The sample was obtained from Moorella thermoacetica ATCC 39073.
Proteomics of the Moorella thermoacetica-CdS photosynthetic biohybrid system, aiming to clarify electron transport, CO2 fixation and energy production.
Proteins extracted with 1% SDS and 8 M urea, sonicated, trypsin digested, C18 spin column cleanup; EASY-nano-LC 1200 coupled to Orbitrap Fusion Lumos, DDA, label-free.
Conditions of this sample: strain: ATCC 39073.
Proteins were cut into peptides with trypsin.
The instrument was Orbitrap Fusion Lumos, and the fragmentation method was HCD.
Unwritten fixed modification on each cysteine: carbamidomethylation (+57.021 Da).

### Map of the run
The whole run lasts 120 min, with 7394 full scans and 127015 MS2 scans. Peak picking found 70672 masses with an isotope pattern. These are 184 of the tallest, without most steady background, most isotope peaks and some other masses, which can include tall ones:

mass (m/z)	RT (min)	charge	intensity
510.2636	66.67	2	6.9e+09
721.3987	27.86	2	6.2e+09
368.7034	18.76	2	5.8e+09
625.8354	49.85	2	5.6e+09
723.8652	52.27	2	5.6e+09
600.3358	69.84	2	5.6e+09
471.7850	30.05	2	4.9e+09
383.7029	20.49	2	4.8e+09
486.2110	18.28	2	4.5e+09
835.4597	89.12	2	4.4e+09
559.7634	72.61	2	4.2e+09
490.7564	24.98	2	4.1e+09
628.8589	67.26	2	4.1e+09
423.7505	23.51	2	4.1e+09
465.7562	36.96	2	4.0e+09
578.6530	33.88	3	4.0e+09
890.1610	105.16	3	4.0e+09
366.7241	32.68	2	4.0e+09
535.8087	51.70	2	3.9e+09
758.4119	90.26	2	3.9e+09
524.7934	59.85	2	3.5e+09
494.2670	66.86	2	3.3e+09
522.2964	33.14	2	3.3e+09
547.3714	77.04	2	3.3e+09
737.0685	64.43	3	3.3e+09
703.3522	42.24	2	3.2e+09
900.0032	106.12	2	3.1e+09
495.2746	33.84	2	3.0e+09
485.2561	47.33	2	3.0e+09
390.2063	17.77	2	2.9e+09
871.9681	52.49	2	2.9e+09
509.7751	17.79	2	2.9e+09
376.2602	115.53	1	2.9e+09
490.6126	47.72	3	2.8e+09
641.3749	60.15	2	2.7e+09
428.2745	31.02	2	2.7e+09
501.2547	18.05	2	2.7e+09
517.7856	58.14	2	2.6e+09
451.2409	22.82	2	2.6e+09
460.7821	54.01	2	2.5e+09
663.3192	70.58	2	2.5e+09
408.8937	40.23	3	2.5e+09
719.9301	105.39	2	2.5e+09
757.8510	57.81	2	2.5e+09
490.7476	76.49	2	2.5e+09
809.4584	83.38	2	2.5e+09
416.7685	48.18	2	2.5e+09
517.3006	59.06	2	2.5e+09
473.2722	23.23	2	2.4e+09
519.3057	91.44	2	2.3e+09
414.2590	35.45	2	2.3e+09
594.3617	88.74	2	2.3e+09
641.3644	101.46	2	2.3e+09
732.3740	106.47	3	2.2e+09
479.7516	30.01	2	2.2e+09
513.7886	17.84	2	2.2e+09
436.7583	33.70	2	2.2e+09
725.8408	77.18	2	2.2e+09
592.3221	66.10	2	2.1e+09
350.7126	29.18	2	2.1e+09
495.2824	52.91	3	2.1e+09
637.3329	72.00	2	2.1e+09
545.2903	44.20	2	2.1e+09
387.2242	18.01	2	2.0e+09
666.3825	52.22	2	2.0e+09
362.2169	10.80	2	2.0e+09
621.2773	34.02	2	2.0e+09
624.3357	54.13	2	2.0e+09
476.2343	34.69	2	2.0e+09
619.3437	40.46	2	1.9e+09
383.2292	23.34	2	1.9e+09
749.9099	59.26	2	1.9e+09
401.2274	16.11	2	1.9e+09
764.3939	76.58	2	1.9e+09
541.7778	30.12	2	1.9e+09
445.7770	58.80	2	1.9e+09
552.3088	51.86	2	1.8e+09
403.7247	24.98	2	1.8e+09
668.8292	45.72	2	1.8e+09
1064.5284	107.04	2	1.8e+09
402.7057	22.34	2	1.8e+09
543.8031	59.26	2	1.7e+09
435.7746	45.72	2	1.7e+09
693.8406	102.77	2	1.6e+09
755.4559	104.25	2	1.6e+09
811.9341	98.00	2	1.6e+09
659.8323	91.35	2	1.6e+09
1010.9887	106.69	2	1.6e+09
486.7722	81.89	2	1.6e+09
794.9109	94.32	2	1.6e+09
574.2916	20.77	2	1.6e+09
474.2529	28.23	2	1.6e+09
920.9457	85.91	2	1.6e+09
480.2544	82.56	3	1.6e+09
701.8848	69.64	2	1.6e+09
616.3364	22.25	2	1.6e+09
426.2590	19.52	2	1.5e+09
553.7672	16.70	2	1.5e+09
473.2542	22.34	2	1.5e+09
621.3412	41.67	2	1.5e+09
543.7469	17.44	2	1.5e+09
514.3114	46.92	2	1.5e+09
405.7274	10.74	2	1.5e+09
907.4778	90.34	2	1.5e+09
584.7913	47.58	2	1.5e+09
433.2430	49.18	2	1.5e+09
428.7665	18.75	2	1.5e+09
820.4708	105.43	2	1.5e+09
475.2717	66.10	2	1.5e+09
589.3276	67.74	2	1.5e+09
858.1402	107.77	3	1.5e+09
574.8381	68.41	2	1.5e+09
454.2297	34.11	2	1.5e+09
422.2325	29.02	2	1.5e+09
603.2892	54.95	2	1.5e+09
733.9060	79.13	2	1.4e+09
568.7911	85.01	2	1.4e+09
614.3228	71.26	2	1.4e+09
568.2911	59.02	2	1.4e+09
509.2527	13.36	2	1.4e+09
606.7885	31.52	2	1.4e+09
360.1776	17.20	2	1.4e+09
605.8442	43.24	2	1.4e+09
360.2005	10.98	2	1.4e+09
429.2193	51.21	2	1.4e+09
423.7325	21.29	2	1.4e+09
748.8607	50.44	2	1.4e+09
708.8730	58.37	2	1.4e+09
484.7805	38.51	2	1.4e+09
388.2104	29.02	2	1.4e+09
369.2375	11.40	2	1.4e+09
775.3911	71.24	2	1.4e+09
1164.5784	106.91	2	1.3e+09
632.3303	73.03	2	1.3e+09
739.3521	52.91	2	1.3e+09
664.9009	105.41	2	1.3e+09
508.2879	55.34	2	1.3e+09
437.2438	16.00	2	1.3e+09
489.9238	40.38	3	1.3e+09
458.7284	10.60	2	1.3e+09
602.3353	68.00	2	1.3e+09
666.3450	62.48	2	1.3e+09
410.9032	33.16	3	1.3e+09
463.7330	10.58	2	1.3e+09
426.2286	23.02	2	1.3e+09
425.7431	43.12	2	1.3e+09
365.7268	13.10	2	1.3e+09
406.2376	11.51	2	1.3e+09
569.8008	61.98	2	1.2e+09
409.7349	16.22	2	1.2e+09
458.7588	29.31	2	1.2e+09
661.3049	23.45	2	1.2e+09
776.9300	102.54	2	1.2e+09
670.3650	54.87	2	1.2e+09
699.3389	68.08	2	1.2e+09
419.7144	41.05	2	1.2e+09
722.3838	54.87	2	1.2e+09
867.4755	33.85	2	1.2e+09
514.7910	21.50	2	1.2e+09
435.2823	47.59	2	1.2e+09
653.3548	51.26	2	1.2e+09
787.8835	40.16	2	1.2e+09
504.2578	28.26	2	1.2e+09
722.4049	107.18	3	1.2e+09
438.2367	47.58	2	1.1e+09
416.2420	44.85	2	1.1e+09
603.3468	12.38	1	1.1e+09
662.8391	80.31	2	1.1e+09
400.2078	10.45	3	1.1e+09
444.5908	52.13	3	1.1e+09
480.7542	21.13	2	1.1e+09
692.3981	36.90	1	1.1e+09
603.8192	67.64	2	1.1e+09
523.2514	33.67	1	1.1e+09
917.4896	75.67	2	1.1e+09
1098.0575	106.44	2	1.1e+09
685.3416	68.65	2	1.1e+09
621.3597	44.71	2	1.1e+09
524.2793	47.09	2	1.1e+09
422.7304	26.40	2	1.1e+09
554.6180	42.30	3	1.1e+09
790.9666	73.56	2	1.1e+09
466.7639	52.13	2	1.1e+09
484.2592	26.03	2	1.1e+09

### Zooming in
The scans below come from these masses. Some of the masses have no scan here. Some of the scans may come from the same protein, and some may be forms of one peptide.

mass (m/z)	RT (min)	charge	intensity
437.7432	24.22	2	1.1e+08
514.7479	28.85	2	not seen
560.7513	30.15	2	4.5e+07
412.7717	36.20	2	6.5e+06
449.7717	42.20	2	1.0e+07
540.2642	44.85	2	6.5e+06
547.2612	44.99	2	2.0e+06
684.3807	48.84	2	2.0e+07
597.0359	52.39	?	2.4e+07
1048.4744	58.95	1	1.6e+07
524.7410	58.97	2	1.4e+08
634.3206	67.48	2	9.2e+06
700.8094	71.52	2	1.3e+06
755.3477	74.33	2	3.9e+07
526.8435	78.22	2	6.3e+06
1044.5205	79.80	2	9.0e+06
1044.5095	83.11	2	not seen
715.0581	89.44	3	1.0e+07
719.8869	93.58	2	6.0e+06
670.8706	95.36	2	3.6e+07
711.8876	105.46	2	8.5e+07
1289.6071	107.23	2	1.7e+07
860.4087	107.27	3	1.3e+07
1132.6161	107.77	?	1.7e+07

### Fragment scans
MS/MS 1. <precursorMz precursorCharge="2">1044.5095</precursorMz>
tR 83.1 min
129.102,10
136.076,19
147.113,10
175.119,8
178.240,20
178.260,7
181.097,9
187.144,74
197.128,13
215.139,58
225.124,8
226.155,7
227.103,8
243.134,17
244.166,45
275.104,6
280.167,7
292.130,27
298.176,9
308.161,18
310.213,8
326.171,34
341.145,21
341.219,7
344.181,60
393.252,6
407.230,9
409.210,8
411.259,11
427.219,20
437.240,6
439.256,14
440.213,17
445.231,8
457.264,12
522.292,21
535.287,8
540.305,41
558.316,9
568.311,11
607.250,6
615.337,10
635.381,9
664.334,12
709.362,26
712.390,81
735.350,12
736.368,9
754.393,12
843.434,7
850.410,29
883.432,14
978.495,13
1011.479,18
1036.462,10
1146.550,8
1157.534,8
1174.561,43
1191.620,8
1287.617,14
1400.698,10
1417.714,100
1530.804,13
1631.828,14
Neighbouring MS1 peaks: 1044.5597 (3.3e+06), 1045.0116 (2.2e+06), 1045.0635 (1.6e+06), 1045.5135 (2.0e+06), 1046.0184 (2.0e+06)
Assigned peaks: y1 = 147.11; y5 = 615.34; y6 = 712.39; y7 = 843.43; b2 = 292.13; y1-H2O = 129.10; b2-NH3 = 275.10; immonium Y = 136.08
Call: YQVNGPAATLETMPPLEEK
Certainty: tentative
Not ruled out: -
Protein: 4Fe-4S ferredoxin, iron-sulfur binding protein (Moth_0815, Q2RKA7), if the peptide is right

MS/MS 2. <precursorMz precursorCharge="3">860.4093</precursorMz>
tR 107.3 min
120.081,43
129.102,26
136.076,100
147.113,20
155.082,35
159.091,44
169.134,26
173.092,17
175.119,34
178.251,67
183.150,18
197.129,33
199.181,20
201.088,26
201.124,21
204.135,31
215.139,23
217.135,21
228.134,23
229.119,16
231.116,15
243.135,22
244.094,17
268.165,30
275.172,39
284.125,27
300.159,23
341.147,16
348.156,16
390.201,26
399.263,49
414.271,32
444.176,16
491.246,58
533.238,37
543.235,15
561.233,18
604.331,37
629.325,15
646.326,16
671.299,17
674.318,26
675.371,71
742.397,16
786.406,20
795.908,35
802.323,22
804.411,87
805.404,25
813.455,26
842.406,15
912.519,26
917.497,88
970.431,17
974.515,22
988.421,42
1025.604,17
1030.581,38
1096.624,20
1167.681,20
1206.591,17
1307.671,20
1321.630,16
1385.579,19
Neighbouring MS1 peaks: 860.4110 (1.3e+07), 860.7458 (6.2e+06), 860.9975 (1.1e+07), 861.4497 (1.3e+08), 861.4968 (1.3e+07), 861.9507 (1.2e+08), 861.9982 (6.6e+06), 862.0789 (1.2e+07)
Assigned peaks: y1 = 147.11; y2 = 204.14; y3 = 275.17; y4 = 390.20; y5 = 491.25; y6 = 604.33; y7 = 675.37; y8 = 804.41; y9 = 917.50; y10 = 1030.58; y13 = 1307.67; y16^2 = 795.91; b2 = 201.09; b5 = 444.18; b6 = 543.24; b7 = 671.30; b9 = 988.42; b14 = 1385.58; y1-H2O = 129.10; y8-H2O = 786.41; a2 = 173.09; int. PG = 155.08; int. IT-H2O = 197.13; int. IT = 215.14; int. VQ = 228.13; int. LE = 243.14; int. GAD = 244.09; int. PGE = 284.13; int. PGEG = 341.15; int. PGEGGY = 561.23; immonium Y = 136.08; immonium W = 159.09
Call: AEGADVQMWPGEGGYLLEAITDAGK isolated at M+1
Certainty: confident
Not ruled out: -
Protein: 4Fe-4S ferredoxin, iron-sulfur binding protein (Moth_0815, Q2RKA7)

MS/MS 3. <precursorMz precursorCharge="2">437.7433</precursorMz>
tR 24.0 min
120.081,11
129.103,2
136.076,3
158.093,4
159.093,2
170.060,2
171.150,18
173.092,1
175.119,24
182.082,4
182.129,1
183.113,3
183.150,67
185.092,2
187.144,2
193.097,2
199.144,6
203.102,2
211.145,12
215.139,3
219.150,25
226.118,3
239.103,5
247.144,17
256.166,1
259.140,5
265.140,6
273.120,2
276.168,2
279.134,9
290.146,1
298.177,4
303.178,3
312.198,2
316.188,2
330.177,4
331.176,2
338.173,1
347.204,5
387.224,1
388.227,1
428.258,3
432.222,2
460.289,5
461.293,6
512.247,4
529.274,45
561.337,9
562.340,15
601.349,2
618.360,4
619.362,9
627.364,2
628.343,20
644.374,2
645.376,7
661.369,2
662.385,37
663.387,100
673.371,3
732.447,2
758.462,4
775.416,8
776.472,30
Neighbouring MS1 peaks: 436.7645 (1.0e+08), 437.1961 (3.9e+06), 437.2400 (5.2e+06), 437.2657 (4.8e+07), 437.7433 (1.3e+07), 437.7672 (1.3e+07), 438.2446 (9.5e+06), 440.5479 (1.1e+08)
Assigned peaks: y1 = 175.12; y3 = 432.22; y4 = 529.27; y4^2 = 265.14; y5 = 628.34; y6 = 775.42; b2 = 247.14; y1-NH3 = 158.09; y4-NH3 = 512.25; a2 = 219.15; immonium F = 120.08
Call: VFVPQER
Certainty: confident
Not ruled out: -
Protein: 4Fe-4S ferredoxin, iron-sulfur binding protein (Moth_0815, Q2RKA7)

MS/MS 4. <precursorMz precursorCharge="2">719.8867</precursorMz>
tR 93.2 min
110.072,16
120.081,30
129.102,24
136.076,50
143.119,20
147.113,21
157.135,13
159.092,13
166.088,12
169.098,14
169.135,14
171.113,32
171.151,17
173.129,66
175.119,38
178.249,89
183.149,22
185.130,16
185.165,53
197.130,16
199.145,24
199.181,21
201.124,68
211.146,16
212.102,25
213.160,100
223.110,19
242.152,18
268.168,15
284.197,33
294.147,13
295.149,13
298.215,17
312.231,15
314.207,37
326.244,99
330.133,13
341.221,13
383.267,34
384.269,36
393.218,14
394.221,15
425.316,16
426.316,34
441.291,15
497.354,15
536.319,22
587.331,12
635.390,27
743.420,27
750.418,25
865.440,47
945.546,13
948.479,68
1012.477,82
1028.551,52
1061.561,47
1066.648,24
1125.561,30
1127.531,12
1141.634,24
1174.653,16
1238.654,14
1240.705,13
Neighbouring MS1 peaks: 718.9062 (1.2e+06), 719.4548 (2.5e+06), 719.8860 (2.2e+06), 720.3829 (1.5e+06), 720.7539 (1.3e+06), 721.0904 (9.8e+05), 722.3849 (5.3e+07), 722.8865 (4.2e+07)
Assigned peaks: y1 = 175.12; y4 = 536.32; y5 = 635.39; y6 = 750.42; y7 = 865.44; y8 = 1012.48; y9 = 1125.56; y10 = 1238.65; b2 = 201.12; b3 = 314.21; y8-CH4SO = 948.48; y9-CH4SO = 1061.56; y10-CH4SO = 1174.65; a2 = 173.13; int. DDV = 330.13; immonium F = 120.08
Call: SLLIM[+15.9949]DDVFLTR
Certainty: confident
Not ruled out: -
Protein: 4Fe-4S ferredoxin, iron-sulfur binding protein (Moth_0815, Q2RKA7)

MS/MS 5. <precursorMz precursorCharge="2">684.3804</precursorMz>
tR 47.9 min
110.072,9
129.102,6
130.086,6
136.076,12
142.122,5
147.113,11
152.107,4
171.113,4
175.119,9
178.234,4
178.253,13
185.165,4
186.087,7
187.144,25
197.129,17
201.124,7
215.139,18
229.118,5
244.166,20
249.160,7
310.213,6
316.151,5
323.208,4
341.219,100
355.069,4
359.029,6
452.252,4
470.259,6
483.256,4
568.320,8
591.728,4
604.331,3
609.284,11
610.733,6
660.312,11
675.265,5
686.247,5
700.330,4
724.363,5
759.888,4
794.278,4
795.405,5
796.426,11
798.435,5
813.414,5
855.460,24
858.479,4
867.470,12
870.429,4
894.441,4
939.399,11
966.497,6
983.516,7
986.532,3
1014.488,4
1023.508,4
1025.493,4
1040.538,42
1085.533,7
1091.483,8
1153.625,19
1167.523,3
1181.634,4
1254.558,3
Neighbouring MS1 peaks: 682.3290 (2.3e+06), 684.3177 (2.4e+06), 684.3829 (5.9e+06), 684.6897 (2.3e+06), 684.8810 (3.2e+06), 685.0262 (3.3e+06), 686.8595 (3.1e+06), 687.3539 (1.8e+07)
Assigned peaks: y1 = 147.11; y2 = 244.17; y3 = 341.22; y4 = 470.26; y7 = 798.44; y8 = 855.46; y9 = 983.52; y10 = 1040.54; y11 = 1153.63; b2 = 215.14; y1-H2O = 129.10; y1-NH3 = 130.09; y3-H2O = 323.21; y4-H2O = 452.25; y9-NH3 = 966.50; y9-H2O^2 = 483.26; y10-NH3 = 1023.51; b2-H2O = 197.13; b3-H2O = 310.21; a2 = 187.14; int. LG = 171.11; int. GQ = 186.09
Call: LTLGQGNTLEPPK
Certainty: confident
Not ruled out: -
Protein: 4Fe-4S ferredoxin, iron-sulfur binding protein (Moth_0815, Q2RKA7)

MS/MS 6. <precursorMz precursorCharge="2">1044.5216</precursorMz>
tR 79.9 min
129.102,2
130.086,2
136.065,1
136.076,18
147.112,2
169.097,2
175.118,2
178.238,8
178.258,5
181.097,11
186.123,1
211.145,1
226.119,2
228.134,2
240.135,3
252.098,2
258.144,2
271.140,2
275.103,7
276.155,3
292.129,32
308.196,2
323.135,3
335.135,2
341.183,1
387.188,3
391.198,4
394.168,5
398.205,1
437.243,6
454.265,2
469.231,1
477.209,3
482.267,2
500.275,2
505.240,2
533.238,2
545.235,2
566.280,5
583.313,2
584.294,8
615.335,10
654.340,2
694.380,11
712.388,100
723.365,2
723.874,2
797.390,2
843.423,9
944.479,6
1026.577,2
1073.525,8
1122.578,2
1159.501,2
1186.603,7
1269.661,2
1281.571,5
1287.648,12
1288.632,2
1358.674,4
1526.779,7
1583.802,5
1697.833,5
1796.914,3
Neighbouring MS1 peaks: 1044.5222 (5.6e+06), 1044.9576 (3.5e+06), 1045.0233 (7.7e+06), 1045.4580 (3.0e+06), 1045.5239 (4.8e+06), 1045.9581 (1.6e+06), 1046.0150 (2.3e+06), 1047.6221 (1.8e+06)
Assigned peaks: y1 = 147.11; y2 = 276.16; y5 = 615.34; y6 = 712.39; y7 = 843.42; y8 = 944.48; y9 = 1073.53; y10 = 1186.60; y11 = 1287.65; y12 = 1358.67; y14 = 1526.78; y15 = 1583.80; y16 = 1697.83; y17 = 1796.91; b2 = 292.13; b3 = 391.20; b4 = 505.24; y1-H2O = 129.10; y1-NH3 = 130.09; y2-H2O = 258.14; y3-H2O = 387.19; y4-H2O = 500.28; y6-H2O = 694.38; b2-NH3 = 275.10; b5-NH3 = 545.24; int. PA = 169.10; int. PL = 211.15; int. GPA = 226.12; int. QV = 228.13; int. PAA = 240.14; int. VNG = 271.14; int. PPL = 308.20; int. PAAT = 341.18; int. PPLE = 437.24; int. PAATL = 454.27; int. PLEE = 469.23; int. PPLEE = 566.28; int. PAATLE = 583.31; immonium Y = 136.08
Call: YQVNGPAATLETMPPLEEK
Certainty: confident
Not ruled out: -
Protein: 4Fe-4S ferredoxin, iron-sulfur binding protein (Moth_0815, Q2RKA7)

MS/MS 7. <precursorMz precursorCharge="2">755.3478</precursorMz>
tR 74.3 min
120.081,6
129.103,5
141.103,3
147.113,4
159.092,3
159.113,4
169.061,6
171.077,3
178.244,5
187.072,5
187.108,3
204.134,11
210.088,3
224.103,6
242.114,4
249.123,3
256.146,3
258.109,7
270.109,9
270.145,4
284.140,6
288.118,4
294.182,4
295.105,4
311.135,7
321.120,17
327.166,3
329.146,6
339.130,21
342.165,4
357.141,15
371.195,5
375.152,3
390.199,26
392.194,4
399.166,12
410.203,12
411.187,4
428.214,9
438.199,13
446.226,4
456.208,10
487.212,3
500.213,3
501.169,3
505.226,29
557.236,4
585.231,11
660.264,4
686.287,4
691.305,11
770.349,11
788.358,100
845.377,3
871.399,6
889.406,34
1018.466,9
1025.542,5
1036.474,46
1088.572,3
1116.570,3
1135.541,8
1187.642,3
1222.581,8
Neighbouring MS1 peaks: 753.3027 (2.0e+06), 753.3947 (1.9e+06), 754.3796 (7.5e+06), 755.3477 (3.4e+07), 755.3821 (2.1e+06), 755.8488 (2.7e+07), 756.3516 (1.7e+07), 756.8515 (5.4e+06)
Assigned peaks: y1 = 147.11; y2 = 204.13; y4 = 390.20; y5 = 505.23; y6 = 691.31; y7 = 788.36; y8 = 889.41; y9 = 1036.47; y10 = 1135.54; y11 = 1222.58; b2 = 187.07; b3 = 288.12; b4 = 375.15; y1-H2O = 129.10; y2-NH3 = 187.11; y5-H2O = 487.21; y7-H2O = 770.35; y8-H2O = 871.40; y9-H2O = 1018.47; b2-H2O = 169.06; b3-H2O = 270.11; b4-H2O = 357.14; b5-H2O = 456.21; int. FT = 249.12; int. PW-CO = 256.15; int. PW = 284.14; int. PWD = 399.17; int. TPWD = 500.21; int. PWDGE = 585.23; immonium F = 120.08; immonium W = 159.09
Call: EGTSVFTPWDGEGK
Certainty: confident
Not ruled out: -
Protein: 4Fe-4S ferredoxin, iron-sulfur binding protein (Moth_0815, Q2RKA7)

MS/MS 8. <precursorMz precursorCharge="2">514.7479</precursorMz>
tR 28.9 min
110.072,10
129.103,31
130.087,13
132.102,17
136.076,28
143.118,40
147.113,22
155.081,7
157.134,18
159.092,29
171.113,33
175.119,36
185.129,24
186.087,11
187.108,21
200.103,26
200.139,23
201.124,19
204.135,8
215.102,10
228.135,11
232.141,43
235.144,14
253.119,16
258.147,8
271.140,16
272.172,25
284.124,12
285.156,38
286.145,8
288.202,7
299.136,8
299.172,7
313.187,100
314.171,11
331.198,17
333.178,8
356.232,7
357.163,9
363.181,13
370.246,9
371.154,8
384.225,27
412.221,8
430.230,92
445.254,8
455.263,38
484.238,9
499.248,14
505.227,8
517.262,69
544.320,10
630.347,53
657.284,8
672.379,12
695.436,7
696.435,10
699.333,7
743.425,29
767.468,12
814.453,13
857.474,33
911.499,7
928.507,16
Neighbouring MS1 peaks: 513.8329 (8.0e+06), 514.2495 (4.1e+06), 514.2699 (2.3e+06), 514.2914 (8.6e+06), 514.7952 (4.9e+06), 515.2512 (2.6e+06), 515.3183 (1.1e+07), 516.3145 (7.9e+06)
Assigned peaks: y1 = 147.11; y2 = 204.14; y5 = 455.26; y5^2 = 228.14; y7 = 699.33; y1-H2O = 129.10; y1-NH3 = 130.09; y2-NH3 = 187.11; immonium W = 159.09
Call: AAWEDPPGGK isolated at M+1
Certainty: leaning
Not ruled out: -
Protein: 2-hydroxyglutaryl-CoA dehydratase, D-component (Moth_1007, Q2RJR7), if the peptide is right

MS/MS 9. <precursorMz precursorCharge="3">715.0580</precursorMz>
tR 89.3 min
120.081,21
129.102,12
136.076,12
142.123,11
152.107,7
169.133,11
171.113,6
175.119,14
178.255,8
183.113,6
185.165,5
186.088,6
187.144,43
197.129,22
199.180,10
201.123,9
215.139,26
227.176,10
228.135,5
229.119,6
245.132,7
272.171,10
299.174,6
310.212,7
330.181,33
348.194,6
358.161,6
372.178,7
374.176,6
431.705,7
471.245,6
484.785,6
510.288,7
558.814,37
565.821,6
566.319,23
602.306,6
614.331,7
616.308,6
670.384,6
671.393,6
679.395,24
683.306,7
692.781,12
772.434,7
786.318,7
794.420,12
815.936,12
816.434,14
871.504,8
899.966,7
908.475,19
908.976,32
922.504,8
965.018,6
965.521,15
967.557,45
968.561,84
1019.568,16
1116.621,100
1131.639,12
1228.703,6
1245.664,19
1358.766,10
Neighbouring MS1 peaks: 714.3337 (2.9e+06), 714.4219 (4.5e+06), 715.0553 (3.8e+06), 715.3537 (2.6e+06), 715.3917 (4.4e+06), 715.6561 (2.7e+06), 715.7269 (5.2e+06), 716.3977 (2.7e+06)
Relative to scan 5, this peptide measures about 775.41 Da heavier. The peaks in common include that scan's b2. Shifted by that mass: that scan's y2 to 1019.57 (y8 here), y3 to 1116.62 (y9 here), y4 to 1245.66 (y10 here).
Assigned peaks: y1 = 175.12; y2 = 272.17; y5 = 679.40; y6 = 794.42; y8 = 1019.57; y8^2 = 510.29; y9 = 1116.62; y9^2 = 558.81; y10 = 1245.66; y14^2 = 815.94; y16^2 = 908.48; y17^2 = 965.02; b2 = 215.14; y10-H2O^2 = 614.33; y16-NH3^2 = 899.97; b2-H2O = 197.13; b3-H2O = 310.21; a2 = 187.14; int. LG = 171.11; int. GQ = 186.09; int. DL-CO = 201.12; int. DL = 229.12; int. LGQ = 299.17; immonium F = 120.08; y14^2 M+1 = 816.43; y16^2 M+1 = 908.98
Call: LTLGQGNTLEPPKDLFFPR
Certainty: confident
Not ruled out: -
Protein: 4Fe-4S ferredoxin, iron-sulfur binding protein (Moth_0815, Q2RKA7)

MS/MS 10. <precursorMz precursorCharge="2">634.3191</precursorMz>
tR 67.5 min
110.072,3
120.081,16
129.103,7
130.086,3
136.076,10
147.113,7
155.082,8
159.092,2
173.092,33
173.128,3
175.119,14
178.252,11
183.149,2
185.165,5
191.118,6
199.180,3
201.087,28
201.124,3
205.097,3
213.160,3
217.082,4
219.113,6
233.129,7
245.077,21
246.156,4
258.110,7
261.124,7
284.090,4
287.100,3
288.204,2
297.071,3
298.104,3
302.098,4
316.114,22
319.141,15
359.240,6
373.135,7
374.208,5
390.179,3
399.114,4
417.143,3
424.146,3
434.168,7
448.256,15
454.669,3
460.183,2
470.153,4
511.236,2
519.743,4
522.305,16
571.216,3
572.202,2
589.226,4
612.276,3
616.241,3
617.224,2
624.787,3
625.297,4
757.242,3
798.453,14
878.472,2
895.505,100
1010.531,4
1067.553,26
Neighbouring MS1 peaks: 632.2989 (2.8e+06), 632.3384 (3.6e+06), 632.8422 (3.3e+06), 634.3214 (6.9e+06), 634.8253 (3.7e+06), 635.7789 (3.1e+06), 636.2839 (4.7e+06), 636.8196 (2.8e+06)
Assigned peaks: y1 = 175.12; y2 = 246.16; y3 = 359.24; y4 = 522.31; y6 = 798.45; y7 = 895.51; y7^2 = 448.26; y8 = 1010.53; y9 = 1067.55; b2 = 201.09; b3 = 258.11; b4 = 373.14; y7-NH3 = 878.47; a2 = 173.09; int. PY-CO = 233.13; int. PY = 261.12; int. EGD-H2O = 284.09; int. EGD = 302.10; int. PYL = 374.21; immonium Y = 136.08
Call: AEGDPYLYLAR
Certainty: confident
Not ruled out: -
Protein: 2-hydroxyglutaryl-CoA dehydratase, D-component (Moth_1007, Q2RJR7)

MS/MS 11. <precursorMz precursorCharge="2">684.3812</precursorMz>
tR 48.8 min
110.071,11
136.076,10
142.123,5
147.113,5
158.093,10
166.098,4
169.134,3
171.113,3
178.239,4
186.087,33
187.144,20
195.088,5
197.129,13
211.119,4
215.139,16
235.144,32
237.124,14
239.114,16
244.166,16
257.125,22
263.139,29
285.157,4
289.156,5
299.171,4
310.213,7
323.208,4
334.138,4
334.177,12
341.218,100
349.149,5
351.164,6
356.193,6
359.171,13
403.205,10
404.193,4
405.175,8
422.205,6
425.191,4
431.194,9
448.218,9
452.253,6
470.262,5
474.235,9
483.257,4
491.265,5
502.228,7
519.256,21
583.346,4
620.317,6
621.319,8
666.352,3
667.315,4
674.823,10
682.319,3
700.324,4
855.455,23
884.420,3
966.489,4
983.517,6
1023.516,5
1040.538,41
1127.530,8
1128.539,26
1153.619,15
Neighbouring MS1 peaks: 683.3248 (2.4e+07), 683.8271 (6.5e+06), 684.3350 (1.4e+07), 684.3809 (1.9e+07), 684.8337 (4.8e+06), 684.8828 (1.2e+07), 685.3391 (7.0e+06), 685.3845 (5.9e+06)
The same precursor as scan 5. Shared peaks include that scan's y1, y2, y3, y4, y8, y9, y10 and y11.
Assigned peaks: y1 = 147.11; y2 = 244.17; y3 = 341.22; y4 = 470.26; y5 = 583.35; y8 = 855.46; y9 = 983.52; y10 = 1040.54; y11 = 1153.62; b2 = 215.14; y3-H2O = 323.21; y4-H2O = 452.25; y9-NH3 = 966.49; y9-H2O^2 = 483.26; y10-NH3 = 1023.52; b2-H2O = 197.13; b3-H2O = 310.21; b7-H2O = 666.35; a2 = 187.14; int. GQ-CO = 158.09; int. LG = 171.11; int. GQ = 186.09; int. LGQ = 299.17; int. LGQG = 356.19
Call: LTLGQGNTLEPPK
Certainty: confident
Not ruled out: -
Protein: 4Fe-4S ferredoxin, iron-sulfur binding protein (Moth_0815, Q2RKA7)

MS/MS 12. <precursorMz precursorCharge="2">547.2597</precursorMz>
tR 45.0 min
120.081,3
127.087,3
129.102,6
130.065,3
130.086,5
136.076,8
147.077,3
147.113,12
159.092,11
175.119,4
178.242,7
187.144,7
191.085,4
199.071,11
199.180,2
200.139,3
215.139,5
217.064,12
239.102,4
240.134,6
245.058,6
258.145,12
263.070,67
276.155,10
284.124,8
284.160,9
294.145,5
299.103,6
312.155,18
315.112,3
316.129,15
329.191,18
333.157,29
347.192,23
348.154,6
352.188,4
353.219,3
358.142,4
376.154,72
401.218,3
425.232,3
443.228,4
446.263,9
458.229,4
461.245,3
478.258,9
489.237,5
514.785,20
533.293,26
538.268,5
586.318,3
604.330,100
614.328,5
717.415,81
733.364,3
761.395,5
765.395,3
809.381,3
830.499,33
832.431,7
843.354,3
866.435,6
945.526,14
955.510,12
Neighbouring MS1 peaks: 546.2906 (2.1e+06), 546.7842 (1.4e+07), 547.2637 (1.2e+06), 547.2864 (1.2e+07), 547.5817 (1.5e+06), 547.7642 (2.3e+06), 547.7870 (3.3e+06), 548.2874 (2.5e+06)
Assigned peaks: y1 = 175.12; y3 = 329.19; y6 = 614.33; y7 = 761.40; y8 = 832.43; b3-H2O = 315.11; immonium F = 120.08
Call: CTAFGIDPGR
Certainty: leaning
Not ruled out: -
Protein: 4Fe-4S ferredoxin, iron-sulfur binding protein (Moth_0815, Q2RKA7), if the peptide is right

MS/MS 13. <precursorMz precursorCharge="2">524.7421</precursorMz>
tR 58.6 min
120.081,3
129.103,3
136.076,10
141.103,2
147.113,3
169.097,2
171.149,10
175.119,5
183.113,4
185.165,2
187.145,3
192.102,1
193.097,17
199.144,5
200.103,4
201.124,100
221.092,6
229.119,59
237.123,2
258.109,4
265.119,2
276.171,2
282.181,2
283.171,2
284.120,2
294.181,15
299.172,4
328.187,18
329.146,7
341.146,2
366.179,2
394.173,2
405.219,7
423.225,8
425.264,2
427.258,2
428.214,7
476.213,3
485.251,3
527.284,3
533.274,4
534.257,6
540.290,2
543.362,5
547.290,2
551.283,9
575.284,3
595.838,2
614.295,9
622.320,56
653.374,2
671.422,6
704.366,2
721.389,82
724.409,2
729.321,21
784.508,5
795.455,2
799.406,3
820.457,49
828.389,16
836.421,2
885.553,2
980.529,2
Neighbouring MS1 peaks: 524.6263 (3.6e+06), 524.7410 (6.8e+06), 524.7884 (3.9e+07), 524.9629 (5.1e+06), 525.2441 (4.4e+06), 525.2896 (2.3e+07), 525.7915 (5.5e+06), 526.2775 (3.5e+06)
Assigned peaks: y1 = 175.12; y3 = 485.25; y4 = 614.30; y5 = 729.32; y6 = 828.39; b2 = 221.09; a2 = 193.10; immonium F = 120.08; immonium Y = 136.08
Call: GYVDEFYR
Certainty: fairly confident
Not ruled out: -
Protein: 4Fe-4S ferredoxin, iron-sulfur binding protein (Moth_0815, Q2RKA7)
Probably mixed in: DLVVAQEFK, charge 2, m/z 524.79; its peaks: y1 = 147.11; b2 = 229.12; y2 = 294.18; b3 = 328.19; y3 = 423.23; b4 = 427.26; y4 = 551.28; y5 = 622.32; y6 = 721.39; y7 = 820.46

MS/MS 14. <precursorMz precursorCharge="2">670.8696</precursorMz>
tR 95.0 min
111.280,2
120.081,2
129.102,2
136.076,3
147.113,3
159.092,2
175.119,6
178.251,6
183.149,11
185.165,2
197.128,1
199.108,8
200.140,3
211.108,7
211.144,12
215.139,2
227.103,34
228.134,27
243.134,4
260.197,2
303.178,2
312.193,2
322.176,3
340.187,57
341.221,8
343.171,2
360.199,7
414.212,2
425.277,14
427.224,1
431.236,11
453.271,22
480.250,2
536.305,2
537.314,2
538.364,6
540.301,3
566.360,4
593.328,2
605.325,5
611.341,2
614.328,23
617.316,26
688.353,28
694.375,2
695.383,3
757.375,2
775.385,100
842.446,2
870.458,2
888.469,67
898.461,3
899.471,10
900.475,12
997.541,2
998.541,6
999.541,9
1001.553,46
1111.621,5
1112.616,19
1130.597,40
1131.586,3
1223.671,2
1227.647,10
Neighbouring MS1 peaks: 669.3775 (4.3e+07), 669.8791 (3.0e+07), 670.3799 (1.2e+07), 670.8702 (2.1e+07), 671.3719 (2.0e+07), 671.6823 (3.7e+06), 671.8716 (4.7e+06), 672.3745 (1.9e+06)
Assigned peaks: y1 = 175.12; y3 = 303.18; y4 = 360.20; y5 = 431.24; y6 = 617.32; y7 = 688.35; y8 = 775.39; y9 = 888.47; y10 = 1001.55; y11 = 1130.60; y12 = 1227.65; y12^2 = 614.33; b2 = 211.14; b3 = 340.19; b4 = 453.27; b5 = 566.36; y4-NH3 = 343.17; y5-NH3 = 414.21; y8-H2O = 757.38; y9-H2O = 870.46; y12-H2O^2 = 605.33; b3-H2O = 322.18; a2 = 183.15; a3 = 312.19; a4 = 425.28; a5 = 538.36; int. PE-CO = 199.11; int. EL-CO = 215.14; int. PE = 227.10; int. EL = 243.13; int. PELLS = 540.30; int. PELLSA = 611.34; immonium W = 159.09
Call: LPELLSAWAGGAR
Certainty: tentative
Not ruled out: LPELISAWAGGAR [tentative]
Mass alone cannot separate the I and L versions.
Protein: 4Fe-4S ferredoxin, iron-sulfur binding protein (Moth_0815, Q2RKA7)
Probably mixed in: VQLVGFGTFEIK, charge 2, m/z 669.38; its peaks: y1 = 147.11; b2 = 228.13; y2 = 260.20; b3 = 341.22; y4 = 536.31; y6 = 694.38; y9 = 997.54

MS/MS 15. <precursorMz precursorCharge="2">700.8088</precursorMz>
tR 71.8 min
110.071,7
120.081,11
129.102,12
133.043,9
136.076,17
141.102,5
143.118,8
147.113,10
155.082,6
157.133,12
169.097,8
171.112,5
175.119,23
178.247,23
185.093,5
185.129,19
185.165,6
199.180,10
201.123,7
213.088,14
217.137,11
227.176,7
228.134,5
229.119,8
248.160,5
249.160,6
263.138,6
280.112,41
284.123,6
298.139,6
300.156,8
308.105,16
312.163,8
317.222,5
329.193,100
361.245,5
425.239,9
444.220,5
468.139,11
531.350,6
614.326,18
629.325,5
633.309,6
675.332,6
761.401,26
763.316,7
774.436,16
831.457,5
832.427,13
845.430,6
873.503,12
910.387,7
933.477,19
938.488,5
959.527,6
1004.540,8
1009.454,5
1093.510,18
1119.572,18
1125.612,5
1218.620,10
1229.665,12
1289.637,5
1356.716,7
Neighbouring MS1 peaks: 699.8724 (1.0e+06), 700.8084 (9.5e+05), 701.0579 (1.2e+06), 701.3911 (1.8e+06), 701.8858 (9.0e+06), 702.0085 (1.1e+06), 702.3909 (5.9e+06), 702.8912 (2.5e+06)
Assigned peaks: y1 = 175.12; y3 = 329.19; y4 = 444.22; y6 = 614.33; y7 = 761.40; y8 = 832.43; y9 = 933.48; y10 = 1093.51; b2 = 308.11; b3 = 468.14; y3-NH3 = 312.16; a1 = 133.04; a2 = 280.11; int. GI-CO = 143.12; int. PG = 155.08; int. GI = 171.11; int. DP-CO = 185.09; int. ID-CO = 201.12; int. DP = 213.09; int. ID = 229.12; immonium F = 120.08
Call: CFCTAFGIDPGR
Certainty: confident
Not ruled out: -
Protein: 4Fe-4S ferredoxin, iron-sulfur binding protein (Moth_0815, Q2RKA7)

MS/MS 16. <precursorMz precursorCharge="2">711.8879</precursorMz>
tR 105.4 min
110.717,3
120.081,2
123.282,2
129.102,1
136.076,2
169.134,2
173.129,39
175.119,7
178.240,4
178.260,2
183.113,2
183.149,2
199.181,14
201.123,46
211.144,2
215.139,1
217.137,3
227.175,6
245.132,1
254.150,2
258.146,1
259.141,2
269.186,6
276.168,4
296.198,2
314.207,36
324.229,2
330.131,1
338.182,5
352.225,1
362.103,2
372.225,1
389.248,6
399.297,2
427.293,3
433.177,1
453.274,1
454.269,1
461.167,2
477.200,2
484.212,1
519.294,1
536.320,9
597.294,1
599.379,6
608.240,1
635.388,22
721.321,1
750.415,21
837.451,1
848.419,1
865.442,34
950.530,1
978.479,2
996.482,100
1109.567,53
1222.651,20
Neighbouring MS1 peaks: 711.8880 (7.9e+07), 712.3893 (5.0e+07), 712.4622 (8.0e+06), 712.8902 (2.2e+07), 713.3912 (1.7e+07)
Against scan 4, this peptide measures about 16.00 Da lighter. Shared peaks include that scan's b2, b3, y1, y4, y5, y6 and y7. Moved by the same mass: scan 4's y8 to 996.48, y9 to 1109.57, y10 to 1222.65.
Assigned peaks: y1 = 175.12; y2 = 276.17; y3 = 389.25; y4 = 536.32; y5 = 635.39; y6 = 750.42; y7 = 865.44; y8 = 996.48; y9 = 1109.57; y10 = 1222.65; b2 = 201.12; b3 = 314.21; b4 = 427.29; y2-NH3 = 259.14; y3-NH3 = 372.23; y4-NH3 = 519.29; y7-NH3 = 848.42; y8-H2O = 978.48; b2-H2O = 183.11; b3-H2O = 296.20; a2 = 173.13; a4 = 399.30; int. LL-CO = 199.18; int. LT = 215.14; int. IM-CO = 217.14; int. LL = 227.18; int. IM = 245.13; int. DDV = 330.13; int. MDD = 362.10; int. MDDV = 461.17; int. DDVF = 477.20; immonium F = 120.08
Call: SLLIMDDVFLTR
Certainty: confident
Not ruled out: -
Protein: 4Fe-4S ferredoxin, iron-sulfur binding protein (Moth_0815, Q2RKA7)

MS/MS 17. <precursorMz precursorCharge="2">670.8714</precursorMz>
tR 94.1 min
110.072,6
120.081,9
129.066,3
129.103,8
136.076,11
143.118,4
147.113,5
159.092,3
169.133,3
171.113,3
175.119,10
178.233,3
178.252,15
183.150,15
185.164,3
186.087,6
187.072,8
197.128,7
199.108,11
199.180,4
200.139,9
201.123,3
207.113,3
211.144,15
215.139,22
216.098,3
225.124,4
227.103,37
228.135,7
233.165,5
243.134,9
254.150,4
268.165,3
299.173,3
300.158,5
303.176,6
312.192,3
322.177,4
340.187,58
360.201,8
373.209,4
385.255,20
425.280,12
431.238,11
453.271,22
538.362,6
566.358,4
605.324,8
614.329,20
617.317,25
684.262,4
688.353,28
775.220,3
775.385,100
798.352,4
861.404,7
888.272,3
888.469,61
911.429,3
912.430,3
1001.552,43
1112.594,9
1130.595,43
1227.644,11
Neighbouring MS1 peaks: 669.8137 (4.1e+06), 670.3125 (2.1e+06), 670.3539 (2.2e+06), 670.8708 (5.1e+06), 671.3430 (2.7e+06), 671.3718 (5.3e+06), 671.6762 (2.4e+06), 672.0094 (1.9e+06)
Assigned peaks: y1 = 175.12; y3 = 303.18; y4 = 360.20; y5 = 431.24; y6 = 617.32; y7 = 688.35; y8 = 775.39; y9 = 888.47; y10 = 1001.55; y11 = 1130.60; y12 = 1227.64; y12^2 = 614.33; b2 = 211.14; b3 = 340.19; b4 = 453.27; b5 = 566.36; y11-H2O = 1112.59; y12-H2O^2 = 605.32; b3-H2O = 322.18; a2 = 183.15; a3 = 312.19; a5 = 538.36; int. AG = 129.07; int. AGG = 186.09; int. PE-CO = 199.11; int. LS = 201.12; int. EL-CO = 215.14; int. EL-H2O = 225.12; int. PE = 227.10; int. EL = 243.13; immonium W = 159.09
Call: LPELLSAWAGGAR
Certainty: tentative
Not ruled out: LPELISAWAGGAR [tentative]
Mass alone cannot separate the I and L versions.
Protein: 4Fe-4S ferredoxin, iron-sulfur binding protein (Moth_0815, Q2RKA7)

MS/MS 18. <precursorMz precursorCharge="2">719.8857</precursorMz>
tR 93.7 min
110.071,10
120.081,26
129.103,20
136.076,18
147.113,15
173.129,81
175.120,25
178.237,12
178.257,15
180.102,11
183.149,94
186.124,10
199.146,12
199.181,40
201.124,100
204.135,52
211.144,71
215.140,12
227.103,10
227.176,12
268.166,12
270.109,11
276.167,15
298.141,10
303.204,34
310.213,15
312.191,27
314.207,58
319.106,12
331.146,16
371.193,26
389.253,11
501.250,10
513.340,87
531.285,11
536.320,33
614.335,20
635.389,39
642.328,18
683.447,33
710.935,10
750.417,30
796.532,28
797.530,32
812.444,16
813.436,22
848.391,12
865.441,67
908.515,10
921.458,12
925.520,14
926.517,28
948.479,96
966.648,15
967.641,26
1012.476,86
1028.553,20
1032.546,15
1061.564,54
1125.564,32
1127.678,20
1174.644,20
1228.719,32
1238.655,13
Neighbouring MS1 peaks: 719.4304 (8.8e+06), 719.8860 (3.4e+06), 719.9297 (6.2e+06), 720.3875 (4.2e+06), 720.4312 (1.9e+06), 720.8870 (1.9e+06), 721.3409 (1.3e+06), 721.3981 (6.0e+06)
Same precursor as scan 4. Shared peaks include that scan's y1, y4, y5, y6, y7, y8, y9 and y10.
Assigned peaks: y1 = 175.12; y2 = 276.17; y3 = 389.25; y4 = 536.32; y5 = 635.39; y6 = 750.42; y7 = 865.44; y8 = 1012.48; y9 = 1125.56; y10 = 1238.66; b2 = 201.12; b3 = 314.21; y8-CH4SO = 948.48; y9-CH4SO = 1061.56; y10-CH4SO = 1174.64; a2 = 173.13; immonium F = 120.08
Call: SLLIM[+15.9949]DDVFLTR
Certainty: confident
Not ruled out: -
Protein: 4Fe-4S ferredoxin, iron-sulfur binding protein (Moth_0815, Q2RKA7)
Probably mixed in: PLTCGIIGLPLVGK, charge 2, m/z 719.43; its peaks: y1 = 147.11; y2 = 204.14; b2 = 211.14; y3 = 303.20; b3 = 312.19; y5 = 513.34; b6 = 642.33; y7 = 683.45; y8 = 796.53; b9 = 925.52

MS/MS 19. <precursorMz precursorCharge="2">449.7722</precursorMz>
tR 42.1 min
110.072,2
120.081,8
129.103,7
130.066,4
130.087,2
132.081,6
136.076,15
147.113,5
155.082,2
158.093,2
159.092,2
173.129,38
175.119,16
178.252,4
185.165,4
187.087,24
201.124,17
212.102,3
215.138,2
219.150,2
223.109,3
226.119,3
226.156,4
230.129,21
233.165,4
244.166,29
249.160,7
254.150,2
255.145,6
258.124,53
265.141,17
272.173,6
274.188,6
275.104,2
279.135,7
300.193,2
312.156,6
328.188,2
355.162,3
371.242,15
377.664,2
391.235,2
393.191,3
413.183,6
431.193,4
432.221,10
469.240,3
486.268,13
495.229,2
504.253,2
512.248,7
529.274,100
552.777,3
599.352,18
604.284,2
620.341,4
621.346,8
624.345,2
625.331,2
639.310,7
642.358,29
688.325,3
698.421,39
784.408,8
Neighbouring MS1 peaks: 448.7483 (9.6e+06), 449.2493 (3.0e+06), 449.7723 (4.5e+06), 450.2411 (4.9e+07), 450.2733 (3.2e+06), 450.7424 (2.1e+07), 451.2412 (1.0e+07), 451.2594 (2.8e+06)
Assigned peaks: y1 = 175.12; y2 = 272.17; y3 = 371.24; y4 = 486.27; y5 = 599.35; y6 = 698.42; b2 = 201.12; b3 = 300.19; y1-NH3 = 158.09; y2-NH3 = 255.15; y4-NH3 = 469.24; a2 = 173.13; int. DVP = 312.16; int. VLD = 328.19
Call: TVVLDVPR
Certainty: confident
Not ruled out: -
Protein: 2-hydroxyglutaryl-CoA dehydratase, D-component (Moth_1007, Q2RJR7)

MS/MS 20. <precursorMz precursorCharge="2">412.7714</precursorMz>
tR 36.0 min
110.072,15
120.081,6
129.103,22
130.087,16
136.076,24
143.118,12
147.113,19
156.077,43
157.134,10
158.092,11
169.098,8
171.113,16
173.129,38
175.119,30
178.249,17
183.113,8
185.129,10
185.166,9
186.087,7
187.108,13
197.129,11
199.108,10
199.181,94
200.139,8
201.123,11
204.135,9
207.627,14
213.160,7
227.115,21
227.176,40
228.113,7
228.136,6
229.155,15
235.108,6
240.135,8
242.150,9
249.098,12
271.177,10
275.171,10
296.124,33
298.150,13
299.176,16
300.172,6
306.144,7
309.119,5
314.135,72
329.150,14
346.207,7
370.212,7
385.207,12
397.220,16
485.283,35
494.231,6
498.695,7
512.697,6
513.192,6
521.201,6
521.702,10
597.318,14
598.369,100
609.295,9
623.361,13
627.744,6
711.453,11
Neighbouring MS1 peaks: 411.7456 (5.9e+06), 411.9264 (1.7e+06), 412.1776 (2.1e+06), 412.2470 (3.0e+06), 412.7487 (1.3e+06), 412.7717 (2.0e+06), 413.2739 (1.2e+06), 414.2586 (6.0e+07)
Assigned peaks: y1 = 175.12; y4^2 = 207.63; y5 = 485.28; y6 = 598.37; y7 = 711.45; b2 = 227.18; y1-NH3 = 158.09; y4-NH3 = 397.22; a2 = 199.18; int. APA = 240.14
Call: LLLAPAAR
Certainty: confident
Not ruled out: -
Protein: 2-hydroxyglutaryl-CoA dehydratase, D-component (Moth_1007, Q2RJR7)

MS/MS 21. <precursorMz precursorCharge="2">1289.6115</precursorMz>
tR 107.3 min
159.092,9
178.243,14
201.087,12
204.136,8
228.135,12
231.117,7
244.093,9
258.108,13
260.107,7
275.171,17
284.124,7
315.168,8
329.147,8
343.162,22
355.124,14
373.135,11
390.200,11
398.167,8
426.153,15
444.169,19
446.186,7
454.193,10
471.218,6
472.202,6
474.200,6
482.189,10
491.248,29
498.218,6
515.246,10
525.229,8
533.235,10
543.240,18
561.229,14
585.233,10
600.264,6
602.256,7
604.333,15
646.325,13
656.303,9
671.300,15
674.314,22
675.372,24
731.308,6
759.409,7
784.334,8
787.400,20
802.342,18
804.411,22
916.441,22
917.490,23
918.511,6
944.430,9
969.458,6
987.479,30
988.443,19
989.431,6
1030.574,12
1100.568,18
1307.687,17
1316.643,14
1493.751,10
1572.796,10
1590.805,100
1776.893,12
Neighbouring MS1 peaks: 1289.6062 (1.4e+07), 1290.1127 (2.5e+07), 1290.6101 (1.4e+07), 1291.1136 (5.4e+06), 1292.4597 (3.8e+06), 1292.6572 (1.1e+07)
Assigned peaks: y2 = 204.14; y3 = 275.17; y4 = 390.20; y5 = 491.25; y6 = 604.33; y7 = 675.37; y8 = 804.41; y9 = 917.49; y10 = 1030.57; y13 = 1307.69; y15 = 1493.75; y16 = 1590.81; y17 = 1776.89; b2 = 201.09; b3 = 258.11; b4 = 329.15; b5 = 444.17; b6 = 543.24; b7 = 671.30; b8 = 802.34; y16-H2O = 1572.80; y16-NH3^2 = 787.40; b6-H2O = 525.23; b8-H2O = 784.33; a6 = 515.25; int. VQ = 228.14; int. GAD = 244.09; int. QM = 260.11; int. PGE = 284.12; int. DVQ = 343.16; int. EGAD = 373.14; int. PGEGG = 398.17; int. QMW = 446.19; int. MWPG = 472.20; int. DVQM = 474.20; int. PGEGGY = 561.23; immonium W = 159.09
Call: AEGADVQMWPGEGGYLLEAITDAGK
Certainty: confident
Not ruled out: -
Protein: 4Fe-4S ferredoxin, iron-sulfur binding protein (Moth_0815, Q2RKA7)

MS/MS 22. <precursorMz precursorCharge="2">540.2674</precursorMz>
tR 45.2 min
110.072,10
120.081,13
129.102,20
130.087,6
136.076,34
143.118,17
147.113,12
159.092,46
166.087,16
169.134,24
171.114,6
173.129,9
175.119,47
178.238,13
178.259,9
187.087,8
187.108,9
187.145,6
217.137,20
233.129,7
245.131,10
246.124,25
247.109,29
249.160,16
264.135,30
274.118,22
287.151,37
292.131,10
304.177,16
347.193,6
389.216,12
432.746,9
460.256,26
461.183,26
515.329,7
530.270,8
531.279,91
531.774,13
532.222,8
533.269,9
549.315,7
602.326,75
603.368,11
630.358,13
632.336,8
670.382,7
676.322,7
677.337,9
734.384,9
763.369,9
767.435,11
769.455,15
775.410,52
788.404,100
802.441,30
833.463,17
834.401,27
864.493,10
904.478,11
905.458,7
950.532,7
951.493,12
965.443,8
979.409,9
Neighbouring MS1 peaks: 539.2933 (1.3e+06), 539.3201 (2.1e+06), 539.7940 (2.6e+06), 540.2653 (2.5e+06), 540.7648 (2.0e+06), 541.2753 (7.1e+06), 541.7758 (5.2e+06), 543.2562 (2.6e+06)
Assigned peaks: y1 = 175.12; y3 = 389.22; y4 = 460.26; y5 = 531.28; y6 = 602.33; y7 = 788.40; b2 = 292.13; b2-H2O = 274.12; b3-NH3 = 461.18; b4-NH3 = 532.22; a2 = 264.14; int. AV-CO = 143.12; int. AV = 171.11; immonium Y = 136.08; immonium W = 159.09
Call: QYWAAAVDR
Certainty: confident
Not ruled out: -
Protein: 2-hydroxyglutaryl-CoA dehydratase, D-component (Moth_1007, Q2RJR7)

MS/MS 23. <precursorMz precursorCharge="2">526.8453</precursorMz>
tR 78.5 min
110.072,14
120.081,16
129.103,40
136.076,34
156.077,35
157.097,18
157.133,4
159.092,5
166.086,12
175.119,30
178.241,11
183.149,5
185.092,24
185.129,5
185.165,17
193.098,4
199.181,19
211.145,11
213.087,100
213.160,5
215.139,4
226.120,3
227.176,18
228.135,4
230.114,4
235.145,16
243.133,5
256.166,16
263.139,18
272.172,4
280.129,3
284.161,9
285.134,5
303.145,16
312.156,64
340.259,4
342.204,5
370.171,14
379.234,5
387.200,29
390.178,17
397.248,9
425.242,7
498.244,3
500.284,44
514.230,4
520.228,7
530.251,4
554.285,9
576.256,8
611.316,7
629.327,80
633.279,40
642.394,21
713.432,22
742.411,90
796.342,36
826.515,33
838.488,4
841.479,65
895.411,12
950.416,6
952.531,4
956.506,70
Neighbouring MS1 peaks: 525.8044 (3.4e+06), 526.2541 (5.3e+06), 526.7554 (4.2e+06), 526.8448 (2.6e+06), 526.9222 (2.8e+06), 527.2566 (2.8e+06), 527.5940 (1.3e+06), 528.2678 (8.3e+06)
Assigned peaks: y1 = 175.12; y2 = 272.17; y6 = 642.39; y7 = 713.43; y8 = 826.52; b2 = 227.18; b3 = 340.26; a2 = 199.18
Call: LLLAGSILPR
Certainty: fairly confident
Not ruled out: -
Protein: 2-hydroxyglutaryl-CoA dehydratase, D-component (Moth_1007, Q2RJR7)

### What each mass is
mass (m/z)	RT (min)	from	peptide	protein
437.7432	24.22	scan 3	VFVPQER	4Fe-4S ferredoxin, iron-sulfur binding protein (Q2RKA7)
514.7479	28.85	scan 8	AAWEDPPGGK isolated at M+1 (uncertain)	2-hydroxyglutaryl-CoA dehydratase, D-component (Q2RJR7), if the peptide is right
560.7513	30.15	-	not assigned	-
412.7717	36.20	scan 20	LLLAPAAR	2-hydroxyglutaryl-CoA dehydratase, D-component (Q2RJR7)
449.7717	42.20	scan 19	TVVLDVPR	2-hydroxyglutaryl-CoA dehydratase, D-component (Q2RJR7)
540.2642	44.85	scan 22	QYWAAAVDR	2-hydroxyglutaryl-CoA dehydratase, D-component (Q2RJR7)
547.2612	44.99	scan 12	CTAFGIDPGR (uncertain)	4Fe-4S ferredoxin, iron-sulfur binding protein (Q2RKA7), if the peptide is right
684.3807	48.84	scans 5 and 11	LTLGQGNTLEPPK	4Fe-4S ferredoxin, iron-sulfur binding protein (Q2RKA7)
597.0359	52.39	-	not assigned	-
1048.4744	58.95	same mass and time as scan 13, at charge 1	GYVDEFYR	4Fe-4S ferredoxin, iron-sulfur binding protein (Q2RKA7)
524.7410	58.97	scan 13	GYVDEFYR	4Fe-4S ferredoxin, iron-sulfur binding protein (Q2RKA7)
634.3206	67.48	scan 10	AEGDPYLYLAR	2-hydroxyglutaryl-CoA dehydratase, D-component (Q2RJR7)
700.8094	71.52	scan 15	CFCTAFGIDPGR	4Fe-4S ferredoxin, iron-sulfur binding protein (Q2RKA7)
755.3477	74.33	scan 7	EGTSVFTPWDGEGK	4Fe-4S ferredoxin, iron-sulfur binding protein (Q2RKA7)
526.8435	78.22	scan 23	LLLAGSILPR	2-hydroxyglutaryl-CoA dehydratase, D-component (Q2RJR7)
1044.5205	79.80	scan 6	YQVNGPAATLETMPPLEEK	4Fe-4S ferredoxin, iron-sulfur binding protein (Q2RKA7)
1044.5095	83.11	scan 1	YQVNGPAATLETMPPLEEK (uncertain)	4Fe-4S ferredoxin, iron-sulfur binding protein (Q2RKA7), if the peptide is right
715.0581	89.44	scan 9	LTLGQGNTLEPPKDLFFPR	4Fe-4S ferredoxin, iron-sulfur binding protein (Q2RKA7)
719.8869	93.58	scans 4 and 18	SLLIM[+15.9949]DDVFLTR	4Fe-4S ferredoxin, iron-sulfur binding protein (Q2RKA7)
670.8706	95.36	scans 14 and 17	LPELLSAWAGGAR (I or L uncertain)	4Fe-4S ferredoxin, iron-sulfur binding protein (Q2RKA7)
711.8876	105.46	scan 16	SLLIMDDVFLTR	4Fe-4S ferredoxin, iron-sulfur binding protein (Q2RKA7)
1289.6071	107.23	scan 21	AEGADVQMWPGEGGYLLEAITDAGK	4Fe-4S ferredoxin, iron-sulfur binding protein (Q2RKA7)
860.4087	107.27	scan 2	AEGADVQMWPGEGGYLLEAITDAGK isolated at M+1	4Fe-4S ferredoxin, iron-sulfur binding protein (Q2RKA7)
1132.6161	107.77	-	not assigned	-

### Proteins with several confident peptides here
- Scans 2, 3, 4, 5, 6, 7, 9, 11, 13, 14, 15, 16, 17, 18 and 21: 10 peptides of 4Fe-4S ferredoxin, iron-sulfur binding protein (Moth_0815, Q2RKA7). These scans cover residues 9-61, 68-86, 99-118 and 138-174 of its 333 residues. Scans 1 and 12 may belong here too.
- Scans 10, 19, 20, 22 and 23: 5 peptides of 2-hydroxyglutaryl-CoA dehydratase, D-component (Moth_1007, Q2RJR7). These scans cover residues 92-99, 206-215, 239-257 and 277-285 of its 349 residues. Scan 8 may belong here too.